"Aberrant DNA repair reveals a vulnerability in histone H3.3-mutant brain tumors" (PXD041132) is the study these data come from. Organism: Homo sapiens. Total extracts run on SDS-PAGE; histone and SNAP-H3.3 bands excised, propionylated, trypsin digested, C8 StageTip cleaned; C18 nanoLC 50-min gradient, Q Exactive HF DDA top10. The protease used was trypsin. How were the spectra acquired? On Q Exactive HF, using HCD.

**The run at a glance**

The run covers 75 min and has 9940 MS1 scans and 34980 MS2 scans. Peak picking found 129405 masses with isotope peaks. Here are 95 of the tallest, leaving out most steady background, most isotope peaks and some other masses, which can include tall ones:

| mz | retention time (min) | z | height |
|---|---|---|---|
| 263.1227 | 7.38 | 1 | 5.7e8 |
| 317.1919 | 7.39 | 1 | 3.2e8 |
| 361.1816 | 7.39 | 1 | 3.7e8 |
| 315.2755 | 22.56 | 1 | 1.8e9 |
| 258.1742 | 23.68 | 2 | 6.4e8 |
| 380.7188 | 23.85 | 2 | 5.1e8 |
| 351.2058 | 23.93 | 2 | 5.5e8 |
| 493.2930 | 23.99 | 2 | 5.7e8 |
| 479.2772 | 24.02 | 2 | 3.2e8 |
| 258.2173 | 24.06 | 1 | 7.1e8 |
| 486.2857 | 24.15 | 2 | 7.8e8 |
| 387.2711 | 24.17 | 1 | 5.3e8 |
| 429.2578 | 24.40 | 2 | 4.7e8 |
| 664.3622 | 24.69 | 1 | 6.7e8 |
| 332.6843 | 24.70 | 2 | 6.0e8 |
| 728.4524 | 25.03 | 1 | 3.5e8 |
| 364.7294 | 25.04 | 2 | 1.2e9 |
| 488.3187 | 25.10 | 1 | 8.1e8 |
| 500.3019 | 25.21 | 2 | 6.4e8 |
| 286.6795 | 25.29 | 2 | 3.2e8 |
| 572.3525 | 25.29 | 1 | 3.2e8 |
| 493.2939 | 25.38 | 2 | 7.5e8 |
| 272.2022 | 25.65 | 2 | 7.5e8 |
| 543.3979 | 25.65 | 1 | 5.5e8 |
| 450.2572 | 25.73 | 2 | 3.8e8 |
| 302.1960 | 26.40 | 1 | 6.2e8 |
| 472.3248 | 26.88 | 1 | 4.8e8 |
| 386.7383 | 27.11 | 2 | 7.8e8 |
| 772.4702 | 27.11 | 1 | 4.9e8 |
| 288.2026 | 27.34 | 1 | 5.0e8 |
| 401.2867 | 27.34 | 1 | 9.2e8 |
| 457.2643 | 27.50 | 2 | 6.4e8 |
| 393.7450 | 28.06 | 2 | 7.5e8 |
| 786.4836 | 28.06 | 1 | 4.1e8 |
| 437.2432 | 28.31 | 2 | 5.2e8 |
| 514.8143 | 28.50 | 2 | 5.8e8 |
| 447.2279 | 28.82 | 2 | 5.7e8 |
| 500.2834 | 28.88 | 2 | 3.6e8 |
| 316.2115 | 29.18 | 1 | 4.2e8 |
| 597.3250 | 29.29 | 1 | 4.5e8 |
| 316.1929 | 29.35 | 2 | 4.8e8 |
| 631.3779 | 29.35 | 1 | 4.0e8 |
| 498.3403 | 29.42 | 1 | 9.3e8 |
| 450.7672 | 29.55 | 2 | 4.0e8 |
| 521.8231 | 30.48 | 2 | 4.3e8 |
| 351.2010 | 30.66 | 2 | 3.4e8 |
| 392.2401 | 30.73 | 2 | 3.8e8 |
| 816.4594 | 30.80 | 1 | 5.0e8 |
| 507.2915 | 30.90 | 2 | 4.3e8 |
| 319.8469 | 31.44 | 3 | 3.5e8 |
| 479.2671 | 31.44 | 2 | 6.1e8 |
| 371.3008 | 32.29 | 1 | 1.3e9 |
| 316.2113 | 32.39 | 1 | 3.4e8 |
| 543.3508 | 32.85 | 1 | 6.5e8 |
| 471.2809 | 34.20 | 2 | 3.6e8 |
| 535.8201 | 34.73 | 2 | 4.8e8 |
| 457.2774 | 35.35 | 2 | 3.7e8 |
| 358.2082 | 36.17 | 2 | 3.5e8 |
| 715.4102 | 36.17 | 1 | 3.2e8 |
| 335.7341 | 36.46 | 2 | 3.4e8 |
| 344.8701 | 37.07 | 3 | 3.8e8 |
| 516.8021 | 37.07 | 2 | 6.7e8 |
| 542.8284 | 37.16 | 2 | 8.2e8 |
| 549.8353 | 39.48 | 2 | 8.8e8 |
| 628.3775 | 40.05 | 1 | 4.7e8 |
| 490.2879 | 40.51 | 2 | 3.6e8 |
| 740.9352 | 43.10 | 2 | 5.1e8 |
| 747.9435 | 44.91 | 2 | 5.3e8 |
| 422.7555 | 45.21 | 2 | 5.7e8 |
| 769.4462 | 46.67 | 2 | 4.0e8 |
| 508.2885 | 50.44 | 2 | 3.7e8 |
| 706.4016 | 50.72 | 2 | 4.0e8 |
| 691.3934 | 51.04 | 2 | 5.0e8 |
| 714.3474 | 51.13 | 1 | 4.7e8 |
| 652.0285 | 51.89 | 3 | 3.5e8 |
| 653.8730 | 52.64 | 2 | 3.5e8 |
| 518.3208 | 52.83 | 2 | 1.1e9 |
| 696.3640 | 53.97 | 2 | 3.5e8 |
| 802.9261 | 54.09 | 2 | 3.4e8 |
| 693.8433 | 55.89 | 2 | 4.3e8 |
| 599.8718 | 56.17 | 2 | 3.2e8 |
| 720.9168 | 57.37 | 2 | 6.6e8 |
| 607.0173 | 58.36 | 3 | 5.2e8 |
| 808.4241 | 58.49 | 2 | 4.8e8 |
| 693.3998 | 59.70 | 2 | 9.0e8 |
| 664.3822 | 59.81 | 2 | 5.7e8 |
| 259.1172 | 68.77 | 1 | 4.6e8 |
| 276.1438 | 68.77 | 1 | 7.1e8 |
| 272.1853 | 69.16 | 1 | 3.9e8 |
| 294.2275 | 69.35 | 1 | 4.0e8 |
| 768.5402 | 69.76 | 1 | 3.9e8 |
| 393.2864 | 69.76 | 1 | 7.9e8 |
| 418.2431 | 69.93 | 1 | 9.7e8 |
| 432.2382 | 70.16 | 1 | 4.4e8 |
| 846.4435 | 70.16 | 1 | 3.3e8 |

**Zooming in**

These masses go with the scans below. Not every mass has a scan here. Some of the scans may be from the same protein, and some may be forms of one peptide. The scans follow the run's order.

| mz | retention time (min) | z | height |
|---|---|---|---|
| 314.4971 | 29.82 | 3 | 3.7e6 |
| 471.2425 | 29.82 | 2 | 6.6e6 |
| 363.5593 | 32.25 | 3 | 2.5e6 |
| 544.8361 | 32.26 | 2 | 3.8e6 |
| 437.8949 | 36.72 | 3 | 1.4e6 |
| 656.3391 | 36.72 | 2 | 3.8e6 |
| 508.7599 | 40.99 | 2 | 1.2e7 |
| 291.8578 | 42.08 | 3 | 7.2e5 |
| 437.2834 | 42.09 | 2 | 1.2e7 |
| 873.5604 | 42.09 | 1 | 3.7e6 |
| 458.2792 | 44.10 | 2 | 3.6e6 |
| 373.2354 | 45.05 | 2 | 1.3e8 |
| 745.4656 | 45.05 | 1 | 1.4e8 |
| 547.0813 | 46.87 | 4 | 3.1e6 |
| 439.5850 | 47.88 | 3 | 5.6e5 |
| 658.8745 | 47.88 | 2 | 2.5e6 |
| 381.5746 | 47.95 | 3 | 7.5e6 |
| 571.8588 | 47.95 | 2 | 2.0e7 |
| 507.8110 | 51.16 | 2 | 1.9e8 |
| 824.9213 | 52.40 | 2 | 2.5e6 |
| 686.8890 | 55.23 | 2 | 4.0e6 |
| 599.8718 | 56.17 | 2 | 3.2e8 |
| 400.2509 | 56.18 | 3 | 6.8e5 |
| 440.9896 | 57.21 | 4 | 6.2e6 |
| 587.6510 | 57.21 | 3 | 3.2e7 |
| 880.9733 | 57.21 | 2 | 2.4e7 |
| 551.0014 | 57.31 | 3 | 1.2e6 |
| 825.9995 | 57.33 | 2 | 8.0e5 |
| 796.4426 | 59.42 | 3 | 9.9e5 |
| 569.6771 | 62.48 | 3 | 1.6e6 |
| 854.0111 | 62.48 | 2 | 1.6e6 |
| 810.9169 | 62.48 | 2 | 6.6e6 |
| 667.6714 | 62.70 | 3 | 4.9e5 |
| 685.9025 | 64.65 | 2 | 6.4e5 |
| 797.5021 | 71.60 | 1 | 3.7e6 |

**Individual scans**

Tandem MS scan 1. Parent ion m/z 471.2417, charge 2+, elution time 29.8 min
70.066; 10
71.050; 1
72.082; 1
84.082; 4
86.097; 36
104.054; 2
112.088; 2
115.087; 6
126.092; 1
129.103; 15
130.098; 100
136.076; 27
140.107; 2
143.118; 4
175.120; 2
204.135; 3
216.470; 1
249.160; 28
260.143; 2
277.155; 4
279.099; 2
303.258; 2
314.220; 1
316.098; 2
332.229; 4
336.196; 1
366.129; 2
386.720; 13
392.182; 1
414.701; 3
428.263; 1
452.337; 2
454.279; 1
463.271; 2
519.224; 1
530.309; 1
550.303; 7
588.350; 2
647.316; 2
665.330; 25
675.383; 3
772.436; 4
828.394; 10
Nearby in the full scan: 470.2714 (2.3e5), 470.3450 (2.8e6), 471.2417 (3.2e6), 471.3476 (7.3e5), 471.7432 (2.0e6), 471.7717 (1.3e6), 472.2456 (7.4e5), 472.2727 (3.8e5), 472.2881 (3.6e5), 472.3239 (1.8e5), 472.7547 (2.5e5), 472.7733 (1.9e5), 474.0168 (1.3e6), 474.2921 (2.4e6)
Hits:
1. LYDSMKGK (99%)
Source protein: Annexin A2 (ANXA2, P07355) (or a close relative)
Peak assignments: y2 = 204.135, y3 = 332.229, y4 = 463.271, y5 = 550.303, y6 = 665.330, y7 = 828.394, y7++ = 414.701, b2 = 277.155, b3 = 392.182, y1-H2O = 129.103, y3-H2O = 314.220, y6-H2O = 647.316, a2 = 249.160, MK internal = 260.143, YD internal = 279.099, YDS internal = 366.129, Imm-K-NH3 = 84.082, Imm-L/I = 86.097, Imm-M = 104.054, Imm-Y = 136.076

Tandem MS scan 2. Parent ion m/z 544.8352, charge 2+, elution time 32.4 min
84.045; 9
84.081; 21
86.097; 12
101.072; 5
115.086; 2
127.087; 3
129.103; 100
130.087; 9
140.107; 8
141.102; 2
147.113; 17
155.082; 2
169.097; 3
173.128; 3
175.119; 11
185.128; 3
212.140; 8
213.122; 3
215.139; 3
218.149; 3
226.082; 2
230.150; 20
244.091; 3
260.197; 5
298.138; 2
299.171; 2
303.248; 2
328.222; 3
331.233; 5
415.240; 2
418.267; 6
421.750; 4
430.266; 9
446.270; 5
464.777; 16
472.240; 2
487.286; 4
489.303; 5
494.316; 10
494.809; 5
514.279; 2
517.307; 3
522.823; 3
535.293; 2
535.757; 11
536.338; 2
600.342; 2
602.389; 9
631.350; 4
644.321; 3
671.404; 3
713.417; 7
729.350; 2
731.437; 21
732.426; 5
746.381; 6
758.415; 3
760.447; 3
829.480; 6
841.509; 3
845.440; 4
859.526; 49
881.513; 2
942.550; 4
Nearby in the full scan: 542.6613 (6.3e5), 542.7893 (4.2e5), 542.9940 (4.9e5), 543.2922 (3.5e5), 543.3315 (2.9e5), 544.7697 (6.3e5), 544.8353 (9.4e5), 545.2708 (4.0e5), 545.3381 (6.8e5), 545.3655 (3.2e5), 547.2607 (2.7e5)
Hits:
1. TKKELASALK (99%)
Source protein: Annexin A2 (ANXA2, P07355) (or a close relative)
Peak assignments: y1 = 147.113, y2 = 260.197, y3 = 331.233, y4 = 418.267, y5 = 489.303, y6 = 602.389, y7 = 731.437, y8 = 859.526, y8++ = 430.266, y9++ = 494.316, b2 = 230.150, b4 = 487.286, b6 = 671.404, b8 = 829.480, b8++ = 415.240, y1-H2O = 129.103, y1-NH3 = 130.087, y7-H2O = 713.417, y8-H2O = 841.509, y8-NH3++ = 421.750, b2-H2O = 212.140, b2-NH3 = 213.122, LA internal = 185.128, Imm-E-H2O = 84.045, Imm-K-NH3 = 84.081, Imm-L/I = 86.097
Looks chimeric with: QDVDNASLAR (2+, m/z 544.77): y1 = 175.119, b2 = 244.091, y4 = 446.270, y5 = 517.307, y6 = 631.350, y7 = 746.381

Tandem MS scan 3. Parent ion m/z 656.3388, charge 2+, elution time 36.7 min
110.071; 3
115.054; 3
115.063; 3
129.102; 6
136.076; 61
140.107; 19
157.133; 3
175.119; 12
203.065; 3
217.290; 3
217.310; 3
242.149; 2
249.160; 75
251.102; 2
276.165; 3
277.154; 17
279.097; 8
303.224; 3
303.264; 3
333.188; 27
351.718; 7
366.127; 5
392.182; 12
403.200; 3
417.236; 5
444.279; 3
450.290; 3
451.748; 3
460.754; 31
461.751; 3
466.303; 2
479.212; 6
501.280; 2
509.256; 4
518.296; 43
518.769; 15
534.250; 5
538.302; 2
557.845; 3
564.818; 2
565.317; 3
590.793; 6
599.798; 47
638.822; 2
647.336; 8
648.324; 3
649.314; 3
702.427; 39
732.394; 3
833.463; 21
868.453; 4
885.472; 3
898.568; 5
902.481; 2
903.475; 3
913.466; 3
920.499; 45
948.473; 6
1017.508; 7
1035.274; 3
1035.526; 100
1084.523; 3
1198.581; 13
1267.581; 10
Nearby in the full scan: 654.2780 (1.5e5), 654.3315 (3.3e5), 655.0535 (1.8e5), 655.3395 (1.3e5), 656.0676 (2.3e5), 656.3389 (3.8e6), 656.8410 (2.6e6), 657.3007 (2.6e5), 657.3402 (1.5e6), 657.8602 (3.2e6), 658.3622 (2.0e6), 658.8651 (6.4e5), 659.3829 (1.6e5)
Against scan 1, this peptide measures about 370.19 Da heavier. Recurring here: scan 1's b2 and b3. Moved by the same mass: that scan's y3 to 702.427 (y6 here), y4 to 833.463 (y7 here), y5 to 920.499 (y8 here), y6 to 1035.526 (y9 here), y7 to 1198.581 (y10 here).
Hits:
1. LYDSMK[Propionyl]GKGTR (90%)
Source protein: Annexin A2 (ANXA2, P07355) (or a close relative)
Peak assignments: y1 = 175.119, y2 = 276.165, y3 = 333.188, y5 = 518.296, y6 = 702.427, y6++ = 351.718, y7 = 833.463, y7++ = 417.236, y8 = 920.499, y8++ = 460.754, y9 = 1035.526, y10 = 1198.581, y10++ = 599.798, b2 = 277.154, b3 = 392.182, b4 = 479.212, y5-NH3 = 501.280, y8-H2O = 902.481, y8-NH3 = 903.475, y8-H2O++ = 451.748, y9-H2O = 1017.508, y9-H2O++ = 509.256, y10-H2O++ = 590.793, a2 = 249.160, precursor-H2O++ = 647.336, DS internal = 203.065, K[Propionyl]G internal = 242.149, YD-CO internal = 251.102, YD internal = 279.097, YDS internal = 366.127, SMK[Propionyl] internal = 403.200, Imm-Y = 136.076

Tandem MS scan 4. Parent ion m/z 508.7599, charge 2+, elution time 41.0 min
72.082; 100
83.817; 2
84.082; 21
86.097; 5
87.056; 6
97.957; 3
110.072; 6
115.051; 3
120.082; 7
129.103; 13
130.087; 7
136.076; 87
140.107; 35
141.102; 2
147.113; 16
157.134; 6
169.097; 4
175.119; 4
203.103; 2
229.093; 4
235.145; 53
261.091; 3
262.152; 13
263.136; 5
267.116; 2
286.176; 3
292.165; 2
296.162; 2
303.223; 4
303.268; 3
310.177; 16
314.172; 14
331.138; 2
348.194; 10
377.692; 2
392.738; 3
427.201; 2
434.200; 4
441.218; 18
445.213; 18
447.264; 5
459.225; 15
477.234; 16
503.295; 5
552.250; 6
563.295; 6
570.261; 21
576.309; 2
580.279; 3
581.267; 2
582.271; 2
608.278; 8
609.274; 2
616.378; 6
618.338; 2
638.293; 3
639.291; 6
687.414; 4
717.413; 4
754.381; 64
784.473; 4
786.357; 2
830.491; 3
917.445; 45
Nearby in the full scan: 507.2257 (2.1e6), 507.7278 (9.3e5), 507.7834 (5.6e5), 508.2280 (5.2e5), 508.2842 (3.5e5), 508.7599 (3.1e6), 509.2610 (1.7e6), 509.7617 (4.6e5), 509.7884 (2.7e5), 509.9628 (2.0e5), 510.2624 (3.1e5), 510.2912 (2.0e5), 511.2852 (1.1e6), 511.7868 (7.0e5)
Hits:
1. VYK[Propionyl]EMYK (90%)
Source protein: Annexin A2 (ANXA2, P07355) (or a close relative)
Peak assignments: y1 = 147.113, y2 = 310.177, y3 = 441.218, y4 = 570.261, y5 = 754.381, y5++ = 377.692, y6 = 917.445, y6++ = 459.225, b2 = 263.136, b3 = 447.264, b4 = 576.309, y1-H2O = 129.103, y1-NH3 = 130.087, y2-H2O = 292.165, y4-H2O = 552.250, a2 = 235.145, EM internal = 261.091, K[Propionyl]E-CO internal = 286.176, K[Propionyl]E-H2O internal = 296.162, K[Propionyl]E internal = 314.172, YK[Propionyl] internal = 348.194, K[Propionyl]EM-H2O internal = 427.201, K[Propionyl]EM internal = 445.213, YK[Propionyl]E internal = 477.234, YK[Propionyl]EM internal = 608.278, Imm-V = 72.082, Imm-K-NH3 = 84.082, Imm-Y = 136.076

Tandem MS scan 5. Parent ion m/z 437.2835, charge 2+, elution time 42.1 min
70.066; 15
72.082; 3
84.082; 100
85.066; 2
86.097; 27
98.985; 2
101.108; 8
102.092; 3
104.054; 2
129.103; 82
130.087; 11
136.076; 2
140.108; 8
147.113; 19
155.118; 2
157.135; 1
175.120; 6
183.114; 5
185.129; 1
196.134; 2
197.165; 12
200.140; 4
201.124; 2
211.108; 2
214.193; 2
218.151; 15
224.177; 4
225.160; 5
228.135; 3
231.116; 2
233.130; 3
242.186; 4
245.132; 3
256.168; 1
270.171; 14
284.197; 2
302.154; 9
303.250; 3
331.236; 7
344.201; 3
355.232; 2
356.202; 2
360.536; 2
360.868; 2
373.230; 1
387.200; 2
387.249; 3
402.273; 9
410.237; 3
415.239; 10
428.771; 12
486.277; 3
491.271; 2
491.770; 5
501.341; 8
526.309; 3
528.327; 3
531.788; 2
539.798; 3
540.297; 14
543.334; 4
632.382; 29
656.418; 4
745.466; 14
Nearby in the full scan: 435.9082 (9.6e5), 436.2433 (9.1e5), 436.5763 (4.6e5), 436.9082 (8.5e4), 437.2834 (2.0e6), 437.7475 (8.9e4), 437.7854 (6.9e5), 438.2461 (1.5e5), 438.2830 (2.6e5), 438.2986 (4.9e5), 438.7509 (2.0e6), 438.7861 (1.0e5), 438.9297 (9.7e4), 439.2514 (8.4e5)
Hits:
1. KLMVALAK (99%)
Source protein: Annexin A2 (ANXA2, P07355) (or a close relative)
Peak assignments: y1 = 147.113, y2 = 218.151, y3 = 331.236, y4 = 402.273, y5 = 501.341, y6 = 632.382, y7 = 745.466, b2 = 242.186, b3 = 373.230, b5 = 543.334, b6 = 656.418, y1-H2O = 129.103, y1-NH3 = 130.087, y2-H2O = 200.140, y2-NH3 = 201.124, b2-H2O = 224.177, b2-NH3 = 225.160, b3-NH3 = 356.202, b5-NH3 = 526.309, a1 = 101.108, a2 = 214.193, precursor-NH3++ = 428.771, ALA internal = 256.168, VAL internal = 284.197, MVA internal = 302.154, LMV internal = 344.201, LMVA internal = 415.239, Imm-V = 72.082, Imm-K-NH3 = 84.082, Imm-L/I = 86.097, Imm-M = 104.054

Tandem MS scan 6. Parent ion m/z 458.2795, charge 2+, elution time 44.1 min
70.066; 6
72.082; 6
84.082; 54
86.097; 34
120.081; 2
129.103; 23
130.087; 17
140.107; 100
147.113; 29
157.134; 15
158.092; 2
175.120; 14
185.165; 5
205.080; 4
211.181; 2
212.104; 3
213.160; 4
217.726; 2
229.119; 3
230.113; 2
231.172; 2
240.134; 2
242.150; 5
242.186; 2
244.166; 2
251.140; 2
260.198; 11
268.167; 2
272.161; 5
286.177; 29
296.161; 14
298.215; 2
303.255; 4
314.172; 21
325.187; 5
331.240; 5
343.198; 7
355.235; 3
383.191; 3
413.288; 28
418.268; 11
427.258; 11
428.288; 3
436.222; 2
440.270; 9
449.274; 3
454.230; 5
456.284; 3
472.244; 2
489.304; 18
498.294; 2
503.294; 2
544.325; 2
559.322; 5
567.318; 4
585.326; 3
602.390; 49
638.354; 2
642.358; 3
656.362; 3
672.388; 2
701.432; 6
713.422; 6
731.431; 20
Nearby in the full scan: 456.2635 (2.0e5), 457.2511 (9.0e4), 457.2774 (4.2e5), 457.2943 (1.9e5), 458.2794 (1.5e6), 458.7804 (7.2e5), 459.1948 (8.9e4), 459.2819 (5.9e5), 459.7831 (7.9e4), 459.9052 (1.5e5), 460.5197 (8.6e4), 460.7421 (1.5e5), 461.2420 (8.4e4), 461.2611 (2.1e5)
Relative to scan 2, the neutral mass is about 173.11 Da lighter. Shared peaks include scan 2's y1, y2, y4, y5, y6 and y7. Shifted by that mass: that scan's b4 to 314.172 (b2 here), b6 to 498.294 (b4 here), b8 to 656.362 (b6 here).
Hits:
1. K[Propionyl]ELASALK (60%)
2. [Propionyl]-KELASALK (30%)
Source protein: Annexin A2 (ANXA2, P07355) (or a close relative)
Peak assignments for the leading candidate: y1 = 147.113, y2 = 260.198, y4 = 418.268, y5 = 489.304, y6 = 602.390, y7 = 731.431, b2 = 314.172, b3 = 427.258, b4 = 498.294, b5 = 585.326, b6 = 656.362, y1-H2O = 129.103, y1-NH3 = 130.087, y2-H2O = 242.186, y7-H2O = 713.422, b2-H2O = 296.161, b5-H2O = 567.318, b6-H2O = 638.354, a1 = 157.134, a2 = 286.177, precursor-H2O++ = 449.274, ASA-H2O internal = 212.104, ASA internal = 230.113, LAS internal = 272.161, LASA internal = 343.198, Imm-K-NH3 = 84.082, Imm-L/I = 86.097

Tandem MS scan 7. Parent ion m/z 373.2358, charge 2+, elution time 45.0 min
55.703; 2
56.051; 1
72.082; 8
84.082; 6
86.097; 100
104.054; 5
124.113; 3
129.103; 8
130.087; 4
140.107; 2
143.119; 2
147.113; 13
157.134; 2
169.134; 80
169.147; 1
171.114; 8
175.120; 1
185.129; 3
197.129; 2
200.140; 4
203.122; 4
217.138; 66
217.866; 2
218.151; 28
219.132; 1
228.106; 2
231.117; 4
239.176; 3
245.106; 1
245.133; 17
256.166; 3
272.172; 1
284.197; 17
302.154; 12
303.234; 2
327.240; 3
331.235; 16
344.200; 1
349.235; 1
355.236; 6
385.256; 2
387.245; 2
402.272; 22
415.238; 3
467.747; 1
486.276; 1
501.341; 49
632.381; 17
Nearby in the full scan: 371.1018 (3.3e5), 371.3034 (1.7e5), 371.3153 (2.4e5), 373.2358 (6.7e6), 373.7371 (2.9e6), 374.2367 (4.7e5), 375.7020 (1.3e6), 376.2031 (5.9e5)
Against scan 5, this peptide measures about 128.10 Da lighter. The peaks in common include scan 5's y1, y2, y3, y4, y5 and y6. Shifted by that mass: that scan's b3 to 245.133 (b2 here), b5 to 415.238 (b4 here).
Hits:
1. LMVALAK (99%)
Source protein: Annexin A2 (ANXA2, P07355) (or a close relative)
Peak assignments: y1 = 147.113, y2 = 218.151, y3 = 331.235, y4 = 402.272, y5 = 501.341, y6 = 632.381, b2 = 245.133, b3 = 344.200, b4 = 415.238, y1-H2O = 129.103, y1-NH3 = 130.087, y2-H2O = 200.140, a2 = 217.138, a4 = 387.245, VA-CO internal = 143.119, AL-CO internal = 157.134, VA internal = 171.114, AL internal = 185.129, MV-CO internal = 203.122, MV internal = 231.117, ALA internal = 256.166, VAL internal = 284.197, MVA internal = 302.154, VALA internal = 355.236, Imm-V = 72.082, Imm-K-NH3 = 84.082, Imm-L/I = 86.097, Imm-M = 104.054

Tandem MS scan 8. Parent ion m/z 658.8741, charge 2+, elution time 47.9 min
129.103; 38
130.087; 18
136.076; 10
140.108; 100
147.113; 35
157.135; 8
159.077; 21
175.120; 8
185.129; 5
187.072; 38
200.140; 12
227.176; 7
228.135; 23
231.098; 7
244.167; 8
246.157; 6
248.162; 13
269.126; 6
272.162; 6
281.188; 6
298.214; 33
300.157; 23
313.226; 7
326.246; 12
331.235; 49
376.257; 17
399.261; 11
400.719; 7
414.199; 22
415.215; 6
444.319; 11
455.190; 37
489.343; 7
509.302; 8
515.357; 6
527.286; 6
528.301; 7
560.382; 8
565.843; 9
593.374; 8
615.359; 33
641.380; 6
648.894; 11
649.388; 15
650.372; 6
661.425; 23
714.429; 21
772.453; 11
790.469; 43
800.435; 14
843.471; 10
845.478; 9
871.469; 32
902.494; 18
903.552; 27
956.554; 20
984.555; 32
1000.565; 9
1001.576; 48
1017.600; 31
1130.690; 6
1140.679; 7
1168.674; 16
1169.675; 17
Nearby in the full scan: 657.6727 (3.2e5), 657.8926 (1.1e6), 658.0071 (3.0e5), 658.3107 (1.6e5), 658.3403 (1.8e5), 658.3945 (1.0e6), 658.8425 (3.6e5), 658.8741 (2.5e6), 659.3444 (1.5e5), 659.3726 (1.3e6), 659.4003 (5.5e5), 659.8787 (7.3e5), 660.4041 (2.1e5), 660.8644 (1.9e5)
Hits:
1. DALNIETAIKTK (99%)
Source protein: Annexin A2 (ANXA2, P07355) (or a close relative)
Peak assignments: y1 = 147.113, y2 = 248.162, y3 = 376.257, y4 = 489.343, y5 = 560.382, y6 = 661.425, y7 = 790.469, y8 = 903.552, y9 = 1017.600, y9++ = 509.302, y10 = 1130.690, y10++ = 565.843, b2 = 187.072, b3 = 300.157, b4 = 414.199, b5 = 527.286, y1-H2O = 129.103, y1-NH3 = 130.087, y7-H2O = 772.453, y9-NH3 = 1000.565, a2 = 159.077, a3 = 272.162, precursor-NH3++ = 650.372, AIK internal = 313.226

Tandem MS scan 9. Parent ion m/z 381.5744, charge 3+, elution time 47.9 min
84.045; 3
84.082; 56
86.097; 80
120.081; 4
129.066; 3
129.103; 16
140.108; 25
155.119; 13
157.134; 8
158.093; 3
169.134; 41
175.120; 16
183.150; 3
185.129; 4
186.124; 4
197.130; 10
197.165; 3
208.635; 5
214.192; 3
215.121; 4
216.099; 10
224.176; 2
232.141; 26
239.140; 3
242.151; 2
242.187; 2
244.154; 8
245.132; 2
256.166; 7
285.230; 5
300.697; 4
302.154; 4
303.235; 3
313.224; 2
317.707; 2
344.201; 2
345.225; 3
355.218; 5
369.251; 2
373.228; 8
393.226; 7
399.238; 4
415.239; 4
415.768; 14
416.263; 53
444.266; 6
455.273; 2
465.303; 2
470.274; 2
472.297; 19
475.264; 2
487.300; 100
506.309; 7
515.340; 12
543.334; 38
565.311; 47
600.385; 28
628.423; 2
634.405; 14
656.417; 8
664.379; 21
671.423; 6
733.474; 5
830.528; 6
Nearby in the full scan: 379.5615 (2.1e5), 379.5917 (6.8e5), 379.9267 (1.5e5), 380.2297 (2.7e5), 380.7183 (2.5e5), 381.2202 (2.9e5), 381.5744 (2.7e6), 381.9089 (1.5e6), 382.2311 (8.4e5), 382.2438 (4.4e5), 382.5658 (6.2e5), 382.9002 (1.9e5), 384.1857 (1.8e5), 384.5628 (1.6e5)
Against scan 5, this peptide measures about 269.15 Da heavier. The peaks in common include scan 5's b2, b3, b5 and b6. Moved by the same mass: scan 5's y1 to 416.263 (y3 here), y2 to 487.300 (y4 here), y3 to 600.385 (y5 here), y4 to 671.423 (y6 here).
Hits:
1. KLMVALAK[Propionyl]GR (90%)
Source protein: Annexin A2 (ANXA2, P07355) (or a close relative)
Peak assignments: y1 = 175.120, y2 = 232.141, y3 = 416.263, y3++ = 208.635, y4 = 487.300, y4++ = 244.154, y5 = 600.385, y5++ = 300.697, y6 = 671.423, b2 = 242.187, b3 = 373.228, b4 = 472.297, b5 = 543.334, b6 = 656.417, y1-NH3 = 158.093, y3-NH3 = 399.238, y4-NH3 = 470.274, b2-H2O = 224.176, b3-H2O = 355.218, b4-NH3 = 455.273, a2 = 214.192, a5 = 515.340, a6 = 628.423, AL-CO internal = 157.134, AL internal = 185.129, K[Propionyl]G internal = 242.151, LM internal = 245.132, AK[Propionyl] internal = 256.166, MVA internal = 302.154, LMV internal = 344.201, LAK[Propionyl] internal = 369.251, LMVA internal = 415.239, Imm-K-NH3 = 84.082, Imm-L/I = 86.097

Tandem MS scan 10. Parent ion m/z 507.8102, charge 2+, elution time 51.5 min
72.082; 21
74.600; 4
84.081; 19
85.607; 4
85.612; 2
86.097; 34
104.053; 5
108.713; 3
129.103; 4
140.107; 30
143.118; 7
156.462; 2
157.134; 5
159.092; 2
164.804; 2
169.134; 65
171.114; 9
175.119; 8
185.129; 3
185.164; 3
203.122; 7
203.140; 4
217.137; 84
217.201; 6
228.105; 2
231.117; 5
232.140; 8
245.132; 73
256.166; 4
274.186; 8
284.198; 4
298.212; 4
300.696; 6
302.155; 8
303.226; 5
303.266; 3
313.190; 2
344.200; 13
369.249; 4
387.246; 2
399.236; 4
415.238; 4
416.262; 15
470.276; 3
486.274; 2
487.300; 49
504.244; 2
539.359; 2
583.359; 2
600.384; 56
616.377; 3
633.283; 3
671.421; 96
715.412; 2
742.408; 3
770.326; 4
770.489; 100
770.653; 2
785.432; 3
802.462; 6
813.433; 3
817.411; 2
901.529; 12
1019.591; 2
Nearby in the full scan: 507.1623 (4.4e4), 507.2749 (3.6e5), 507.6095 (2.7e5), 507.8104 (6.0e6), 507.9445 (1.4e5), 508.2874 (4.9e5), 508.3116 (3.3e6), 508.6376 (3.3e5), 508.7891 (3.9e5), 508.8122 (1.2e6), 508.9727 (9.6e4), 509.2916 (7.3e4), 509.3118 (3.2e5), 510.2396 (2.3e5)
Relative to scan 9, the neutral mass is about 128.10 Da lighter. Recurring here: that scan's y1, y2, y3, y4, y5, y5++ and y6. Moved by the same mass: that scan's b3 to 245.132 (b2 here), b4 to 344.200 (b3 here), b5 to 415.238 (b4 here).
Hits:
1. LMVALAK[Propionyl]GR (90%)
Source protein: Annexin A2 (ANXA2, P07355) (or a close relative)
Peak assignments: y1 = 175.119, y2 = 232.140, y3 = 416.262, y4 = 487.300, y5 = 600.384, y5++ = 300.696, y6 = 671.421, y7 = 770.489, y8 = 901.529, b2 = 245.132, b3 = 344.200, b4 = 415.238, y3-NH3 = 399.236, y4-NH3 = 470.276, y5-NH3 = 583.359, a2 = 217.137, a4 = 387.246, VA-CO internal = 143.118, AL-CO internal = 157.134, VA internal = 171.114, AL internal = 185.129, MV-CO internal = 203.122, MV internal = 231.117, AK[Propionyl] internal = 256.166, VAL internal = 284.198, MVA internal = 302.155, AK[Propionyl]G internal = 313.190, LAK[Propionyl] internal = 369.249, Imm-V = 72.082, Imm-L/I = 86.097, Imm-M = 104.053

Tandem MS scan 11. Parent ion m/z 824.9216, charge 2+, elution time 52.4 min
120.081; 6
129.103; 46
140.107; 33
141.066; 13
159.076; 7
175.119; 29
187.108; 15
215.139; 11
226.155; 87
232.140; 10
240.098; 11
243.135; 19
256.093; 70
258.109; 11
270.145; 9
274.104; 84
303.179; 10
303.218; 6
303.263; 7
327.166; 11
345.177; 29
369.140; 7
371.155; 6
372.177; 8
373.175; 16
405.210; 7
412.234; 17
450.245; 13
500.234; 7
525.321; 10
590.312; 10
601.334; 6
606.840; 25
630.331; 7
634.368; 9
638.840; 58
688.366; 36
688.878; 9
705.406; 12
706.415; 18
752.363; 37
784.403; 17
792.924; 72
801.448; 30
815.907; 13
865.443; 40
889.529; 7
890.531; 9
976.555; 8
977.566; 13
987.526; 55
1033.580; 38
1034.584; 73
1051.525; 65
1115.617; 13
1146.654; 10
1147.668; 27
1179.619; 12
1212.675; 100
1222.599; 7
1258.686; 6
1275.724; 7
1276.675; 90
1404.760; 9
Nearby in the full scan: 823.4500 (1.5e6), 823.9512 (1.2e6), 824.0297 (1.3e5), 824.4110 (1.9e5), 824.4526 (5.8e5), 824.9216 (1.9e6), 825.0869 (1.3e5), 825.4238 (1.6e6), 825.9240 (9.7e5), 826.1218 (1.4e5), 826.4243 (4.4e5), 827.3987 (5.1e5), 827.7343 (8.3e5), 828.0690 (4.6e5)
Hits:
1. GTDVPKWISIM[Oxidation]TER (99%)
Source protein: Annexin A2 (ANXA2, P07355) (or a close relative)
Peak assignments: y1 = 175.119, y3 = 405.210, y6 = 752.363, y7 = 865.443, y8 = 1051.525, y9 = 1179.619, y9++ = 590.312, y10 = 1276.675, y10++ = 638.840, y11++ = 688.366, b2 = 159.076, b3 = 274.104, b4 = 373.175, b7 = 784.403, y5-CH4SO = 601.334, y7-CH4SO = 801.448, y8-CH4SO = 987.526, y9-CH4SO = 1115.617, y10-CH4SO = 1212.675, y10-CH4SO++ = 606.840, y10-NH3++ = 630.331, b2-H2O = 141.066, b3-H2O = 256.093, a4 = 345.177, precursor-CH4SO++ = 792.924, precursor-H2O++ = 815.907, PKW internal = 412.234, PKWI internal = 525.321

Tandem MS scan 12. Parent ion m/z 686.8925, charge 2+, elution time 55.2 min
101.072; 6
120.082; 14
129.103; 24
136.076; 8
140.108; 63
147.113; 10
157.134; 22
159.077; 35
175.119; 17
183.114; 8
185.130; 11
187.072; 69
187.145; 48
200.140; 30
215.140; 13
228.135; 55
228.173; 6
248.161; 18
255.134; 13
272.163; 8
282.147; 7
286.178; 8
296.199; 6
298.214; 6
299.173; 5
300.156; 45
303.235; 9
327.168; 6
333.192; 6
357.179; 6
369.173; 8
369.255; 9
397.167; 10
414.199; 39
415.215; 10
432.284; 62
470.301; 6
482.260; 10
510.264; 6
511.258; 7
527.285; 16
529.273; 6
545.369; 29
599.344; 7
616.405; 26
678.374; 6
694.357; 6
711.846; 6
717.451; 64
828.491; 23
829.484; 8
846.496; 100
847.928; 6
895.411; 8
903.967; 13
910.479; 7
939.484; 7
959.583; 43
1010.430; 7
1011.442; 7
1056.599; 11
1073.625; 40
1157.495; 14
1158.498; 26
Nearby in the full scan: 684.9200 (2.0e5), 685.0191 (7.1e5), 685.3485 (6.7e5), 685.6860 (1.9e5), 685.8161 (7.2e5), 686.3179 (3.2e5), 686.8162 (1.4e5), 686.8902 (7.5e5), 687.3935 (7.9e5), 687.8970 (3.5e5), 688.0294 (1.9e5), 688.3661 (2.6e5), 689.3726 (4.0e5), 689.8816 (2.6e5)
Against scan 8, this peptide measures about 56.04 Da heavier. Shared peaks include that scan's b2, b3, b4, b5, y1 and y2. Shifted by that mass: scan 8's y3 to 432.284, y4 to 545.369, y5 to 616.405, y6 to 717.451, y7 to 846.496.
Hits:
1. DALNIETAIK[Propionyl]TK (90%)
Source protein: Annexin A2 (ANXA2, P07355) (or a close relative)
Peak assignments: y1 = 147.113, y2 = 248.161, y3 = 432.284, y4 = 545.369, y5 = 616.405, y6 = 717.451, y7 = 846.496, y8 = 959.583, y9 = 1073.625, b2 = 187.072, b3 = 300.156, b4 = 414.199, b5 = 527.285, y1-H2O = 129.103, y7-H2O = 828.491, y9-NH3 = 1056.599, b3-H2O = 282.147, a2 = 159.077, a3 = 272.163, precursor-NH3++ = 678.374, AL-CO internal = 157.134, AL internal = 185.130, LN-CO internal = 200.140, LN internal = 228.135, K[Propionyl]T internal = 286.178, IK[Propionyl] internal = 298.214, ALN internal = 299.173, NIE internal = 357.179, TAIK[Propionyl] internal = 470.301

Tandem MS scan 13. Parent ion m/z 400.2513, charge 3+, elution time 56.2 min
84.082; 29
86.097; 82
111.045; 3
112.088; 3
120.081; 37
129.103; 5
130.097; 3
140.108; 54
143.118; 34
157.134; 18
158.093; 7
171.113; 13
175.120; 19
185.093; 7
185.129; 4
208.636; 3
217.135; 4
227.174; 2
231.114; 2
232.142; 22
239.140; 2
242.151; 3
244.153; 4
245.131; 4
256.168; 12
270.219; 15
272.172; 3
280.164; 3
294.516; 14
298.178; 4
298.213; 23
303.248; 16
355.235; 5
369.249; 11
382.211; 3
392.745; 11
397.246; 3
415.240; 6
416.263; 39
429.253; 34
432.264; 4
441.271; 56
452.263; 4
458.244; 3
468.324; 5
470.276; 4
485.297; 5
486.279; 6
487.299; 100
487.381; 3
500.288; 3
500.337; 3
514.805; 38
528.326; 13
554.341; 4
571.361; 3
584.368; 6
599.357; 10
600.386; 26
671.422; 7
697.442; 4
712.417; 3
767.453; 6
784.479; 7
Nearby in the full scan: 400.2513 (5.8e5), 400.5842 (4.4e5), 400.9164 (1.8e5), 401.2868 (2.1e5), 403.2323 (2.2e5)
Compared with scan 9, this peptide measures about 56.03 Da heavier. Recurring here: scan 9's y1, y2, y3, y3++, y4, y4++, y5 and y6. Shifted by that mass: that scan's b2 to 298.213, b3 to 429.253, b4 to 528.326, b5 to 599.357.
Hits:
1. K[Propionyl]LMVALAK[Propionyl]GR (90%)
Source protein: Annexin A2 (ANXA2, P07355) (or a close relative)
Peak assignments: y1 = 175.120, y2 = 232.142, y3 = 416.263, y3++ = 208.636, y4 = 487.299, y4++ = 244.153, y5 = 600.386, y6 = 671.422, b2 = 298.213, b3 = 429.253, b4 = 528.326, b5 = 599.357, y1-NH3 = 158.093, y4-NH3 = 470.276, a1 = 157.134, a2 = 270.219, a5 = 571.361, VA-CO internal = 143.118, VA internal = 171.113, AL internal = 185.129, K[Propionyl]G internal = 242.151, LM internal = 245.131, AK[Propionyl] internal = 256.168, VALA internal = 355.235, LAK[Propionyl] internal = 369.249, LMVA internal = 415.240, Imm-L/I = 86.097, Imm-R-NH3 = 112.088

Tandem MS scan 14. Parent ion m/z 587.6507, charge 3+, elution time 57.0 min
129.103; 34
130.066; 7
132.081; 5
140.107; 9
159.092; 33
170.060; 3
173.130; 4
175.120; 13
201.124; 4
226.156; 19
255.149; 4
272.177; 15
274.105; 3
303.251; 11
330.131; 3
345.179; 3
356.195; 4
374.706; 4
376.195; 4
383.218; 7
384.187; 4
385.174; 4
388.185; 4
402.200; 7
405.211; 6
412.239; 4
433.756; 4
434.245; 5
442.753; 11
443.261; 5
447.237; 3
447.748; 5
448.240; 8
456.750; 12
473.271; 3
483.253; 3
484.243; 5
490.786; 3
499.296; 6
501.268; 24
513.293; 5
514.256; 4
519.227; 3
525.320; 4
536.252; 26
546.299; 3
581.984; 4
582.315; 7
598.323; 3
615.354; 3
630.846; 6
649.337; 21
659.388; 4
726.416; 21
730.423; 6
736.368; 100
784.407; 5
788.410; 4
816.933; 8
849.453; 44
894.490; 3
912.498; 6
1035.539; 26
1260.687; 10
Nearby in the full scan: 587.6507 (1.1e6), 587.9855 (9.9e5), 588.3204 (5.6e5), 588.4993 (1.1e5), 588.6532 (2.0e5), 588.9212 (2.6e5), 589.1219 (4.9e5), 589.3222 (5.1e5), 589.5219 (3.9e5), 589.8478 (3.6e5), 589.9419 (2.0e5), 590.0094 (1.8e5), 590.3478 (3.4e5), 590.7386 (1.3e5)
Hits:
1. KGTDVPKWISIMTER (99%)
Source protein: Annexin A2 (ANXA2, P07355) (or a close relative)
Peak assignments: y1 = 175.120, y3 = 405.211, y4 = 536.252, y5 = 649.337, y6 = 736.368, y7 = 849.453, y8 = 1035.539, y9++ = 582.315, y10 = 1260.687, y10++ = 630.846, y13++ = 788.410, y14++ = 816.933, b4 = 402.200, b5 = 501.268, b6 = 598.323, b7 = 726.416, b8 = 912.498, b8++ = 456.750, b9++ = 513.293, y3-NH3 = 388.185, y4-NH3 = 519.227, b4-H2O = 384.187, b4-NH3 = 385.174, b5-H2O = 483.253, b5-NH3 = 484.243, b8-H2O = 894.490, b8-H2O++ = 447.748, b8-NH3++ = 448.240, a5 = 473.271, precursor-NH3+++ = 581.984, IS-CO internal = 173.130, IS internal = 201.124, PK internal = 226.156, GTD internal = 274.105, PKW internal = 412.239, PKWI internal = 525.320, Imm-W = 159.092

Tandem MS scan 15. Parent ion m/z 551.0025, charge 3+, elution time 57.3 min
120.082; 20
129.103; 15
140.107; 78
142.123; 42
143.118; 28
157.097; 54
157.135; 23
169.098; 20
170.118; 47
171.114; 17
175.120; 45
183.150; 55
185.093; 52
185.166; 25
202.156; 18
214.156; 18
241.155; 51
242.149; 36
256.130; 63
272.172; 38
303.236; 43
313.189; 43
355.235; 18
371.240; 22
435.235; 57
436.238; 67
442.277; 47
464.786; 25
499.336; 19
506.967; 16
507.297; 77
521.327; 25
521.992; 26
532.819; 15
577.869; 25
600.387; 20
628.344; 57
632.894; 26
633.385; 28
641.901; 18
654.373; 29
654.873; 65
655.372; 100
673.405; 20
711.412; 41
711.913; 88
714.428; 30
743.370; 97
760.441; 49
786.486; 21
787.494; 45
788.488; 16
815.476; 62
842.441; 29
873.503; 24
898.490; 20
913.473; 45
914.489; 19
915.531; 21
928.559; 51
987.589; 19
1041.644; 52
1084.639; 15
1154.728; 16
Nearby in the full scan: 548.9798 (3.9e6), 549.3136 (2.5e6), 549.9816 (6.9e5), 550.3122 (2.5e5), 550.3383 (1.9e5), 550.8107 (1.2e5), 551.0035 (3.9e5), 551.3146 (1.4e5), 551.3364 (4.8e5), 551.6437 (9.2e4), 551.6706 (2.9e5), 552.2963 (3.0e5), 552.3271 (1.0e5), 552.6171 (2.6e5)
Hits:
1. SPALQILLTNTKVPR (99%)
Source protein: Mevalonate kinase (MVK, Q03426)
Peak assignments: y1 = 175.120, y2 = 272.172, y3 = 371.240, y4 = 499.336, y5 = 600.387, y6 = 714.428, y7 = 815.476, y8 = 928.559, y8++ = 464.786, y9 = 1041.644, y9++ = 521.327, y10 = 1154.728, y10++ = 577.869, y11++ = 641.901, y14+++ = 521.992, b2 = 185.093, b3 = 256.130, y11-H2O++ = 632.894, y11-NH3++ = 633.385, a2 = 157.097, ALQ internal = 313.189, LQI internal = 355.235

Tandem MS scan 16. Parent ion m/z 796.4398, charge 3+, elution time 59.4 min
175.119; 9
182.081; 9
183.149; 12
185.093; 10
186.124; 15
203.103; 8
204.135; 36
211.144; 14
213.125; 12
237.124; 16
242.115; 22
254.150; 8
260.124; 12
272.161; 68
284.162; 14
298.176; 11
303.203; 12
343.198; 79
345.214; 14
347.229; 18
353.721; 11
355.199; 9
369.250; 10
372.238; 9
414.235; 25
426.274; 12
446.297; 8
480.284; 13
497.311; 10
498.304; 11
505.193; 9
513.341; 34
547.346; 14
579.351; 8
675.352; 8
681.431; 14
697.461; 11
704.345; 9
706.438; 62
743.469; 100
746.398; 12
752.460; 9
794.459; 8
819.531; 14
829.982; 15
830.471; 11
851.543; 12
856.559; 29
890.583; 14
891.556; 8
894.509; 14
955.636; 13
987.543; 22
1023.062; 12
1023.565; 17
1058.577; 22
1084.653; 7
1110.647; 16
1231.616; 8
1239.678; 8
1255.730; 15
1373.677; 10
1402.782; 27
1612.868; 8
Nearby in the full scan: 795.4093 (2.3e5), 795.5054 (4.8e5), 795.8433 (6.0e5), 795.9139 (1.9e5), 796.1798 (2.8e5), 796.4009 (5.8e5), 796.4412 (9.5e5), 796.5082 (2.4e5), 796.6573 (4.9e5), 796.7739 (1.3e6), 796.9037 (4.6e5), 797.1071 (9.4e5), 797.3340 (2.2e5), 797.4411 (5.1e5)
Hits:
1. SK[Propionyl]AAWEAGKFGNEVIPVTVTVK (90%)
Source protein: Acetyl-CoA acetyltransferase, mitochondrial (ACAT1, P24752)
Peak assignments: y3 = 347.229, y4 = 446.297, y5 = 547.346, y7 = 743.469, y7++ = 372.238, y8 = 856.559, y9 = 955.636, y10 = 1084.653, y12 = 1255.730, y13 = 1402.782, y15++ = 794.459, y16++ = 829.982, y17++ = 894.509, y18++ = 987.543, y19++ = 1023.062, y20++ = 1058.577, b2 = 272.161, b3 = 343.198, b4 = 414.235, b2-H2O = 254.150, IP-CO internal = 183.149, GK internal = 186.124, IP internal = 211.144, PVT internal = 298.176, y19++ M+1 = 1023.565

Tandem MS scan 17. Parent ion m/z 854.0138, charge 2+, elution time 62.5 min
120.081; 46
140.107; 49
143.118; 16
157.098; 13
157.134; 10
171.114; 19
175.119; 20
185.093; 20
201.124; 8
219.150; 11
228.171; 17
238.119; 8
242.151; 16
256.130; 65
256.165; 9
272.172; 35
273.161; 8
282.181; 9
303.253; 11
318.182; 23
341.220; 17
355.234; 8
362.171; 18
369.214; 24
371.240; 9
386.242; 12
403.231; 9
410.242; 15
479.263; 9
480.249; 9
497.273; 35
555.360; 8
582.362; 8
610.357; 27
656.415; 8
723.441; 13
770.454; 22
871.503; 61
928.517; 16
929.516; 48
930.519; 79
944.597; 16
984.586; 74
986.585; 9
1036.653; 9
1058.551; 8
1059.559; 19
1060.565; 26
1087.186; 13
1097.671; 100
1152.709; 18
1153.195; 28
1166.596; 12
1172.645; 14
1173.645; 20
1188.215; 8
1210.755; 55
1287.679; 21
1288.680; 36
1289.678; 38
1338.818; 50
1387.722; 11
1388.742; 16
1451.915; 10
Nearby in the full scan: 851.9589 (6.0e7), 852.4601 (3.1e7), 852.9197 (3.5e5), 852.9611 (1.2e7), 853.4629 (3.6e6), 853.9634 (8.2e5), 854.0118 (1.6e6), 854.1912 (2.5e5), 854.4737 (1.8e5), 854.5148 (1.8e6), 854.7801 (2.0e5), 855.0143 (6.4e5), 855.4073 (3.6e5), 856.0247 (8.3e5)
Relative to scan 15, the neutral mass is about 56.03 Da heavier. Shared peaks include scan 15's b2, b3, y1, y2 and y3. Moved by the same mass: scan 15's y4 to 555.360, y5 to 656.415, y6 to 770.454, y7 to 871.503, y8 to 984.586.
Hits:
1. SPALQILLTNTK[Propionyl]VPR (90%)
Source protein: Mevalonate kinase (MVK, Q03426)
Peak assignments: y1 = 175.119, y2 = 272.172, y3 = 371.240, y4 = 555.360, y5 = 656.415, y6 = 770.454, y7 = 871.503, y8 = 984.586, y9 = 1097.671, y10 = 1210.755, y11 = 1338.818, b2 = 185.093, b3 = 256.130, b4 = 369.214, b5 = 497.273, b6 = 610.357, b7 = 723.441, b3-H2O = 238.119, b5-H2O = 479.263, b5-NH3 = 480.249, a2 = 157.098, a4 = 341.220, a6 = 582.362, LQ internal = 242.151, PAL internal = 282.181, LQI internal = 355.234, PALQ internal = 410.242

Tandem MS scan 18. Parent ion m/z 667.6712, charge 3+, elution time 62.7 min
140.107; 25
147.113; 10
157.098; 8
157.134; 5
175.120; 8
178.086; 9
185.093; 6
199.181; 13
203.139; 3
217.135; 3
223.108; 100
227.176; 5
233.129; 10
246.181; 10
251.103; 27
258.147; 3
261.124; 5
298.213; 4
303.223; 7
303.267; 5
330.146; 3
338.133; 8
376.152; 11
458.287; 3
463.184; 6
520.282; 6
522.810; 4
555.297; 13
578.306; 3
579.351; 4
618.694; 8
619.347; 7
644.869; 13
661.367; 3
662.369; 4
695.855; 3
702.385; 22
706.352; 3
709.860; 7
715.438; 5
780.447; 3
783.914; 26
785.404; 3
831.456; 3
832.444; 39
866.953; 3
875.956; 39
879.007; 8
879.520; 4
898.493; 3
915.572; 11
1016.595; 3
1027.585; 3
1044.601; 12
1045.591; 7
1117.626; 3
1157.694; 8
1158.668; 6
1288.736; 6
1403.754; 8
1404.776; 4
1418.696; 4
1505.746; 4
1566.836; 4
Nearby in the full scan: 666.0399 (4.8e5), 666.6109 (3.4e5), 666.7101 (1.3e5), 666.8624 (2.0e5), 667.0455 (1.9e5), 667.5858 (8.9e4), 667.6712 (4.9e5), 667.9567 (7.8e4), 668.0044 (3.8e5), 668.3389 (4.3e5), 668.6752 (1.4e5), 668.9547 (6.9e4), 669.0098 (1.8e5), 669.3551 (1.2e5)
Hits:
1. SYSPYDMLESIRK[Propionyl]EVK (85%)
Source protein: Annexin A2 (ANXA2, P07355) (or a close relative)
Peak assignments: y1 = 147.113, y2 = 246.181, y5 = 715.438, y7 = 915.572, y7++ = 458.287, y8 = 1044.601, y8++ = 522.810, y9 = 1157.694, y9++ = 579.351, y10 = 1288.736, y10++ = 644.869, y11 = 1403.754, y11++ = 702.385, y12 = 1566.836, y12++ = 783.914, y13++ = 832.444, y13+++ = 555.297, y14++ = 875.956, b2 = 251.103, b3 = 338.133, y8-NH3 = 1027.585, y14-H2O++ = 866.953, a2 = 223.108, SP-CO internal = 157.098, SP internal = 185.093, PY-CO internal = 233.129, PY internal = 261.124, PYD internal = 376.152, SPYD internal = 463.184

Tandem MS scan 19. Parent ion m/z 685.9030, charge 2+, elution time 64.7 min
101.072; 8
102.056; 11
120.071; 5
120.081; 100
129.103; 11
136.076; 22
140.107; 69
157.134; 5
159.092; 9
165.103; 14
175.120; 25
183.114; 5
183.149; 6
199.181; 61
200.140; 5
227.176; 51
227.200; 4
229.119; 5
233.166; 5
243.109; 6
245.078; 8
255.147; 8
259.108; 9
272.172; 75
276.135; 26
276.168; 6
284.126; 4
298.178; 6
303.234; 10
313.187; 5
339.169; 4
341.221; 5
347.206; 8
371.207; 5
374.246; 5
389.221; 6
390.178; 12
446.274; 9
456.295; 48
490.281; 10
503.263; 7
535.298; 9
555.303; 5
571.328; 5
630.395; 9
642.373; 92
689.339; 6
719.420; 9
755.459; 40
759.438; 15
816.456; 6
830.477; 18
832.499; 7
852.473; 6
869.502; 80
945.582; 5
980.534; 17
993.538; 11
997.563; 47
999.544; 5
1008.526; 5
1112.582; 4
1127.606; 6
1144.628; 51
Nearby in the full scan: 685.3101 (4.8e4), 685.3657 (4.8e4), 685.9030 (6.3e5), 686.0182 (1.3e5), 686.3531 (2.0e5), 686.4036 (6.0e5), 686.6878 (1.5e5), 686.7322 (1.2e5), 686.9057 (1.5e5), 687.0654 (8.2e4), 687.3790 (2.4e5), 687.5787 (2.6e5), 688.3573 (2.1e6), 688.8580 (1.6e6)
Hits:
1. LLFQNLWK[Propionyl]PR (90%)
Source protein: Eukaryotic translation initiation factor 4E type 2 (EIF4E2, O60573)
Peak assignments: y1 = 175.120, y2 = 272.172, y3 = 456.295, y4 = 642.373, y5 = 755.459, y6 = 869.502, y7 = 997.563, y8 = 1144.628, b2 = 227.176, b3 = 374.246, y2-NH3 = 255.147, y6-NH3 = 852.473, y7-NH3 = 980.534, y8-NH3 = 1127.606, a2 = 199.181, QN internal = 243.109, FQ internal = 276.135, WK[Propionyl] internal = 371.207, LFQ internal = 389.221, FQN internal = 390.178, LFQN internal = 503.263, Imm-Q = 101.072, Imm-F = 120.081, Imm-W = 159.092

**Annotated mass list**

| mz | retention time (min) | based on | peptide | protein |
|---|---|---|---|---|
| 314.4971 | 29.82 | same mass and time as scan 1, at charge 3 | LYDSMKGK | ANXA2 (or a close relative) |
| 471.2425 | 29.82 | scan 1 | LYDSMKGK | ANXA2 (or a close relative) |
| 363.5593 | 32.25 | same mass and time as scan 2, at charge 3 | TKKELASALK | ANXA2 (or a close relative) |
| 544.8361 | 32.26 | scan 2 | TKKELASALK | ANXA2 (or a close relative) |
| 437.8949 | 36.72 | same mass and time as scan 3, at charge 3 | LYDSMK[Propionyl]GKGTR | ANXA2 (or a close relative) |
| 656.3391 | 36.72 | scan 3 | LYDSMK[Propionyl]GKGTR | ANXA2 (or a close relative) |
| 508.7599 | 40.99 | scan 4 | VYK[Propionyl]EMYK | ANXA2 (or a close relative) |
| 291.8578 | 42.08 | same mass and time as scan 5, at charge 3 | KLMVALAK | ANXA2 (or a close relative) |
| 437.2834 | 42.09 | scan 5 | KLMVALAK | ANXA2 (or a close relative) |
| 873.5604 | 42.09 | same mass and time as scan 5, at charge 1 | KLMVALAK | ANXA2 (or a close relative) |
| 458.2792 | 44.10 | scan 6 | K[Propionyl]ELASALK (site uncertain) | ANXA2 (or a close relative) |
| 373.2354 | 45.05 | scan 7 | LMVALAK | ANXA2 (or a close relative) |
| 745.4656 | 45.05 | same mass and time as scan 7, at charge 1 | LMVALAK | ANXA2 (or a close relative) |
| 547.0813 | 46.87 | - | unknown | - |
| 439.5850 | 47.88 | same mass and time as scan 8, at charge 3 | DALNIETAIKTK | ANXA2 (or a close relative) |
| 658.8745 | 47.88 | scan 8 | DALNIETAIKTK | ANXA2 (or a close relative) |
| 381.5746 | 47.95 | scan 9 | KLMVALAK[Propionyl]GR | ANXA2 (or a close relative) |
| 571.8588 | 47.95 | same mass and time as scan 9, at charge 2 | KLMVALAK[Propionyl]GR | ANXA2 (or a close relative) |
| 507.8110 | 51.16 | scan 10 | LMVALAK[Propionyl]GR | ANXA2 (or a close relative) |
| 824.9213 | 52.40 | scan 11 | GTDVPKWISIM[Oxidation]TER | ANXA2 (or a close relative) |
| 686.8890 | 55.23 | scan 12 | DALNIETAIK[Propionyl]TK | ANXA2 (or a close relative) |
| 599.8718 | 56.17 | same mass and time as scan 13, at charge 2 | K[Propionyl]LMVALAK[Propionyl]GR | ANXA2 (or a close relative) |
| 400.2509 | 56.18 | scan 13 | K[Propionyl]LMVALAK[Propionyl]GR | ANXA2 (or a close relative) |
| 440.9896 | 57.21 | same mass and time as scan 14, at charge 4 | KGTDVPKWISIMTER | ANXA2 (or a close relative) |
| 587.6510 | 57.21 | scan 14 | KGTDVPKWISIMTER | ANXA2 (or a close relative) |
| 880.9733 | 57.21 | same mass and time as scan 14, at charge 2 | KGTDVPKWISIMTER | ANXA2 (or a close relative) |
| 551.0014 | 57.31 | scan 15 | SPALQILLTNTKVPR | MVK |
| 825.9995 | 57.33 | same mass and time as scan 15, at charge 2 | SPALQILLTNTKVPR | MVK |
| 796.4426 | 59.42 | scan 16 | SK[Propionyl]AAWEAGKFGNEVIPVTVTVK | ACAT1 |
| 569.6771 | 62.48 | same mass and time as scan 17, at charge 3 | SPALQILLTNTK[Propionyl]VPR | MVK |
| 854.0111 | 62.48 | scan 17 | SPALQILLTNTK[Propionyl]VPR | MVK |
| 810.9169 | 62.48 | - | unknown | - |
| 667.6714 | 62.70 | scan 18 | SYSPYDMLESIRK[Propionyl]EVK | ANXA2 (or a close relative) |
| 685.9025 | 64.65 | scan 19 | LLFQNLWK[Propionyl]PR | EIF4E2 |
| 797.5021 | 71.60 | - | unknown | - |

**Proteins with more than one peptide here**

- Scans 1, 2, 3, 4, 5, 6, 7, 8, 9, 10, 11, 12, 13, 14 and 18: 13 peptides of Annexin A2 (ANXA2, P07355). These scans cover residues 38-49, 79-88, 146-152, 169-178, 206-220, 234-249 and 274-284 of its 339 residues. Each could also come from a close relative.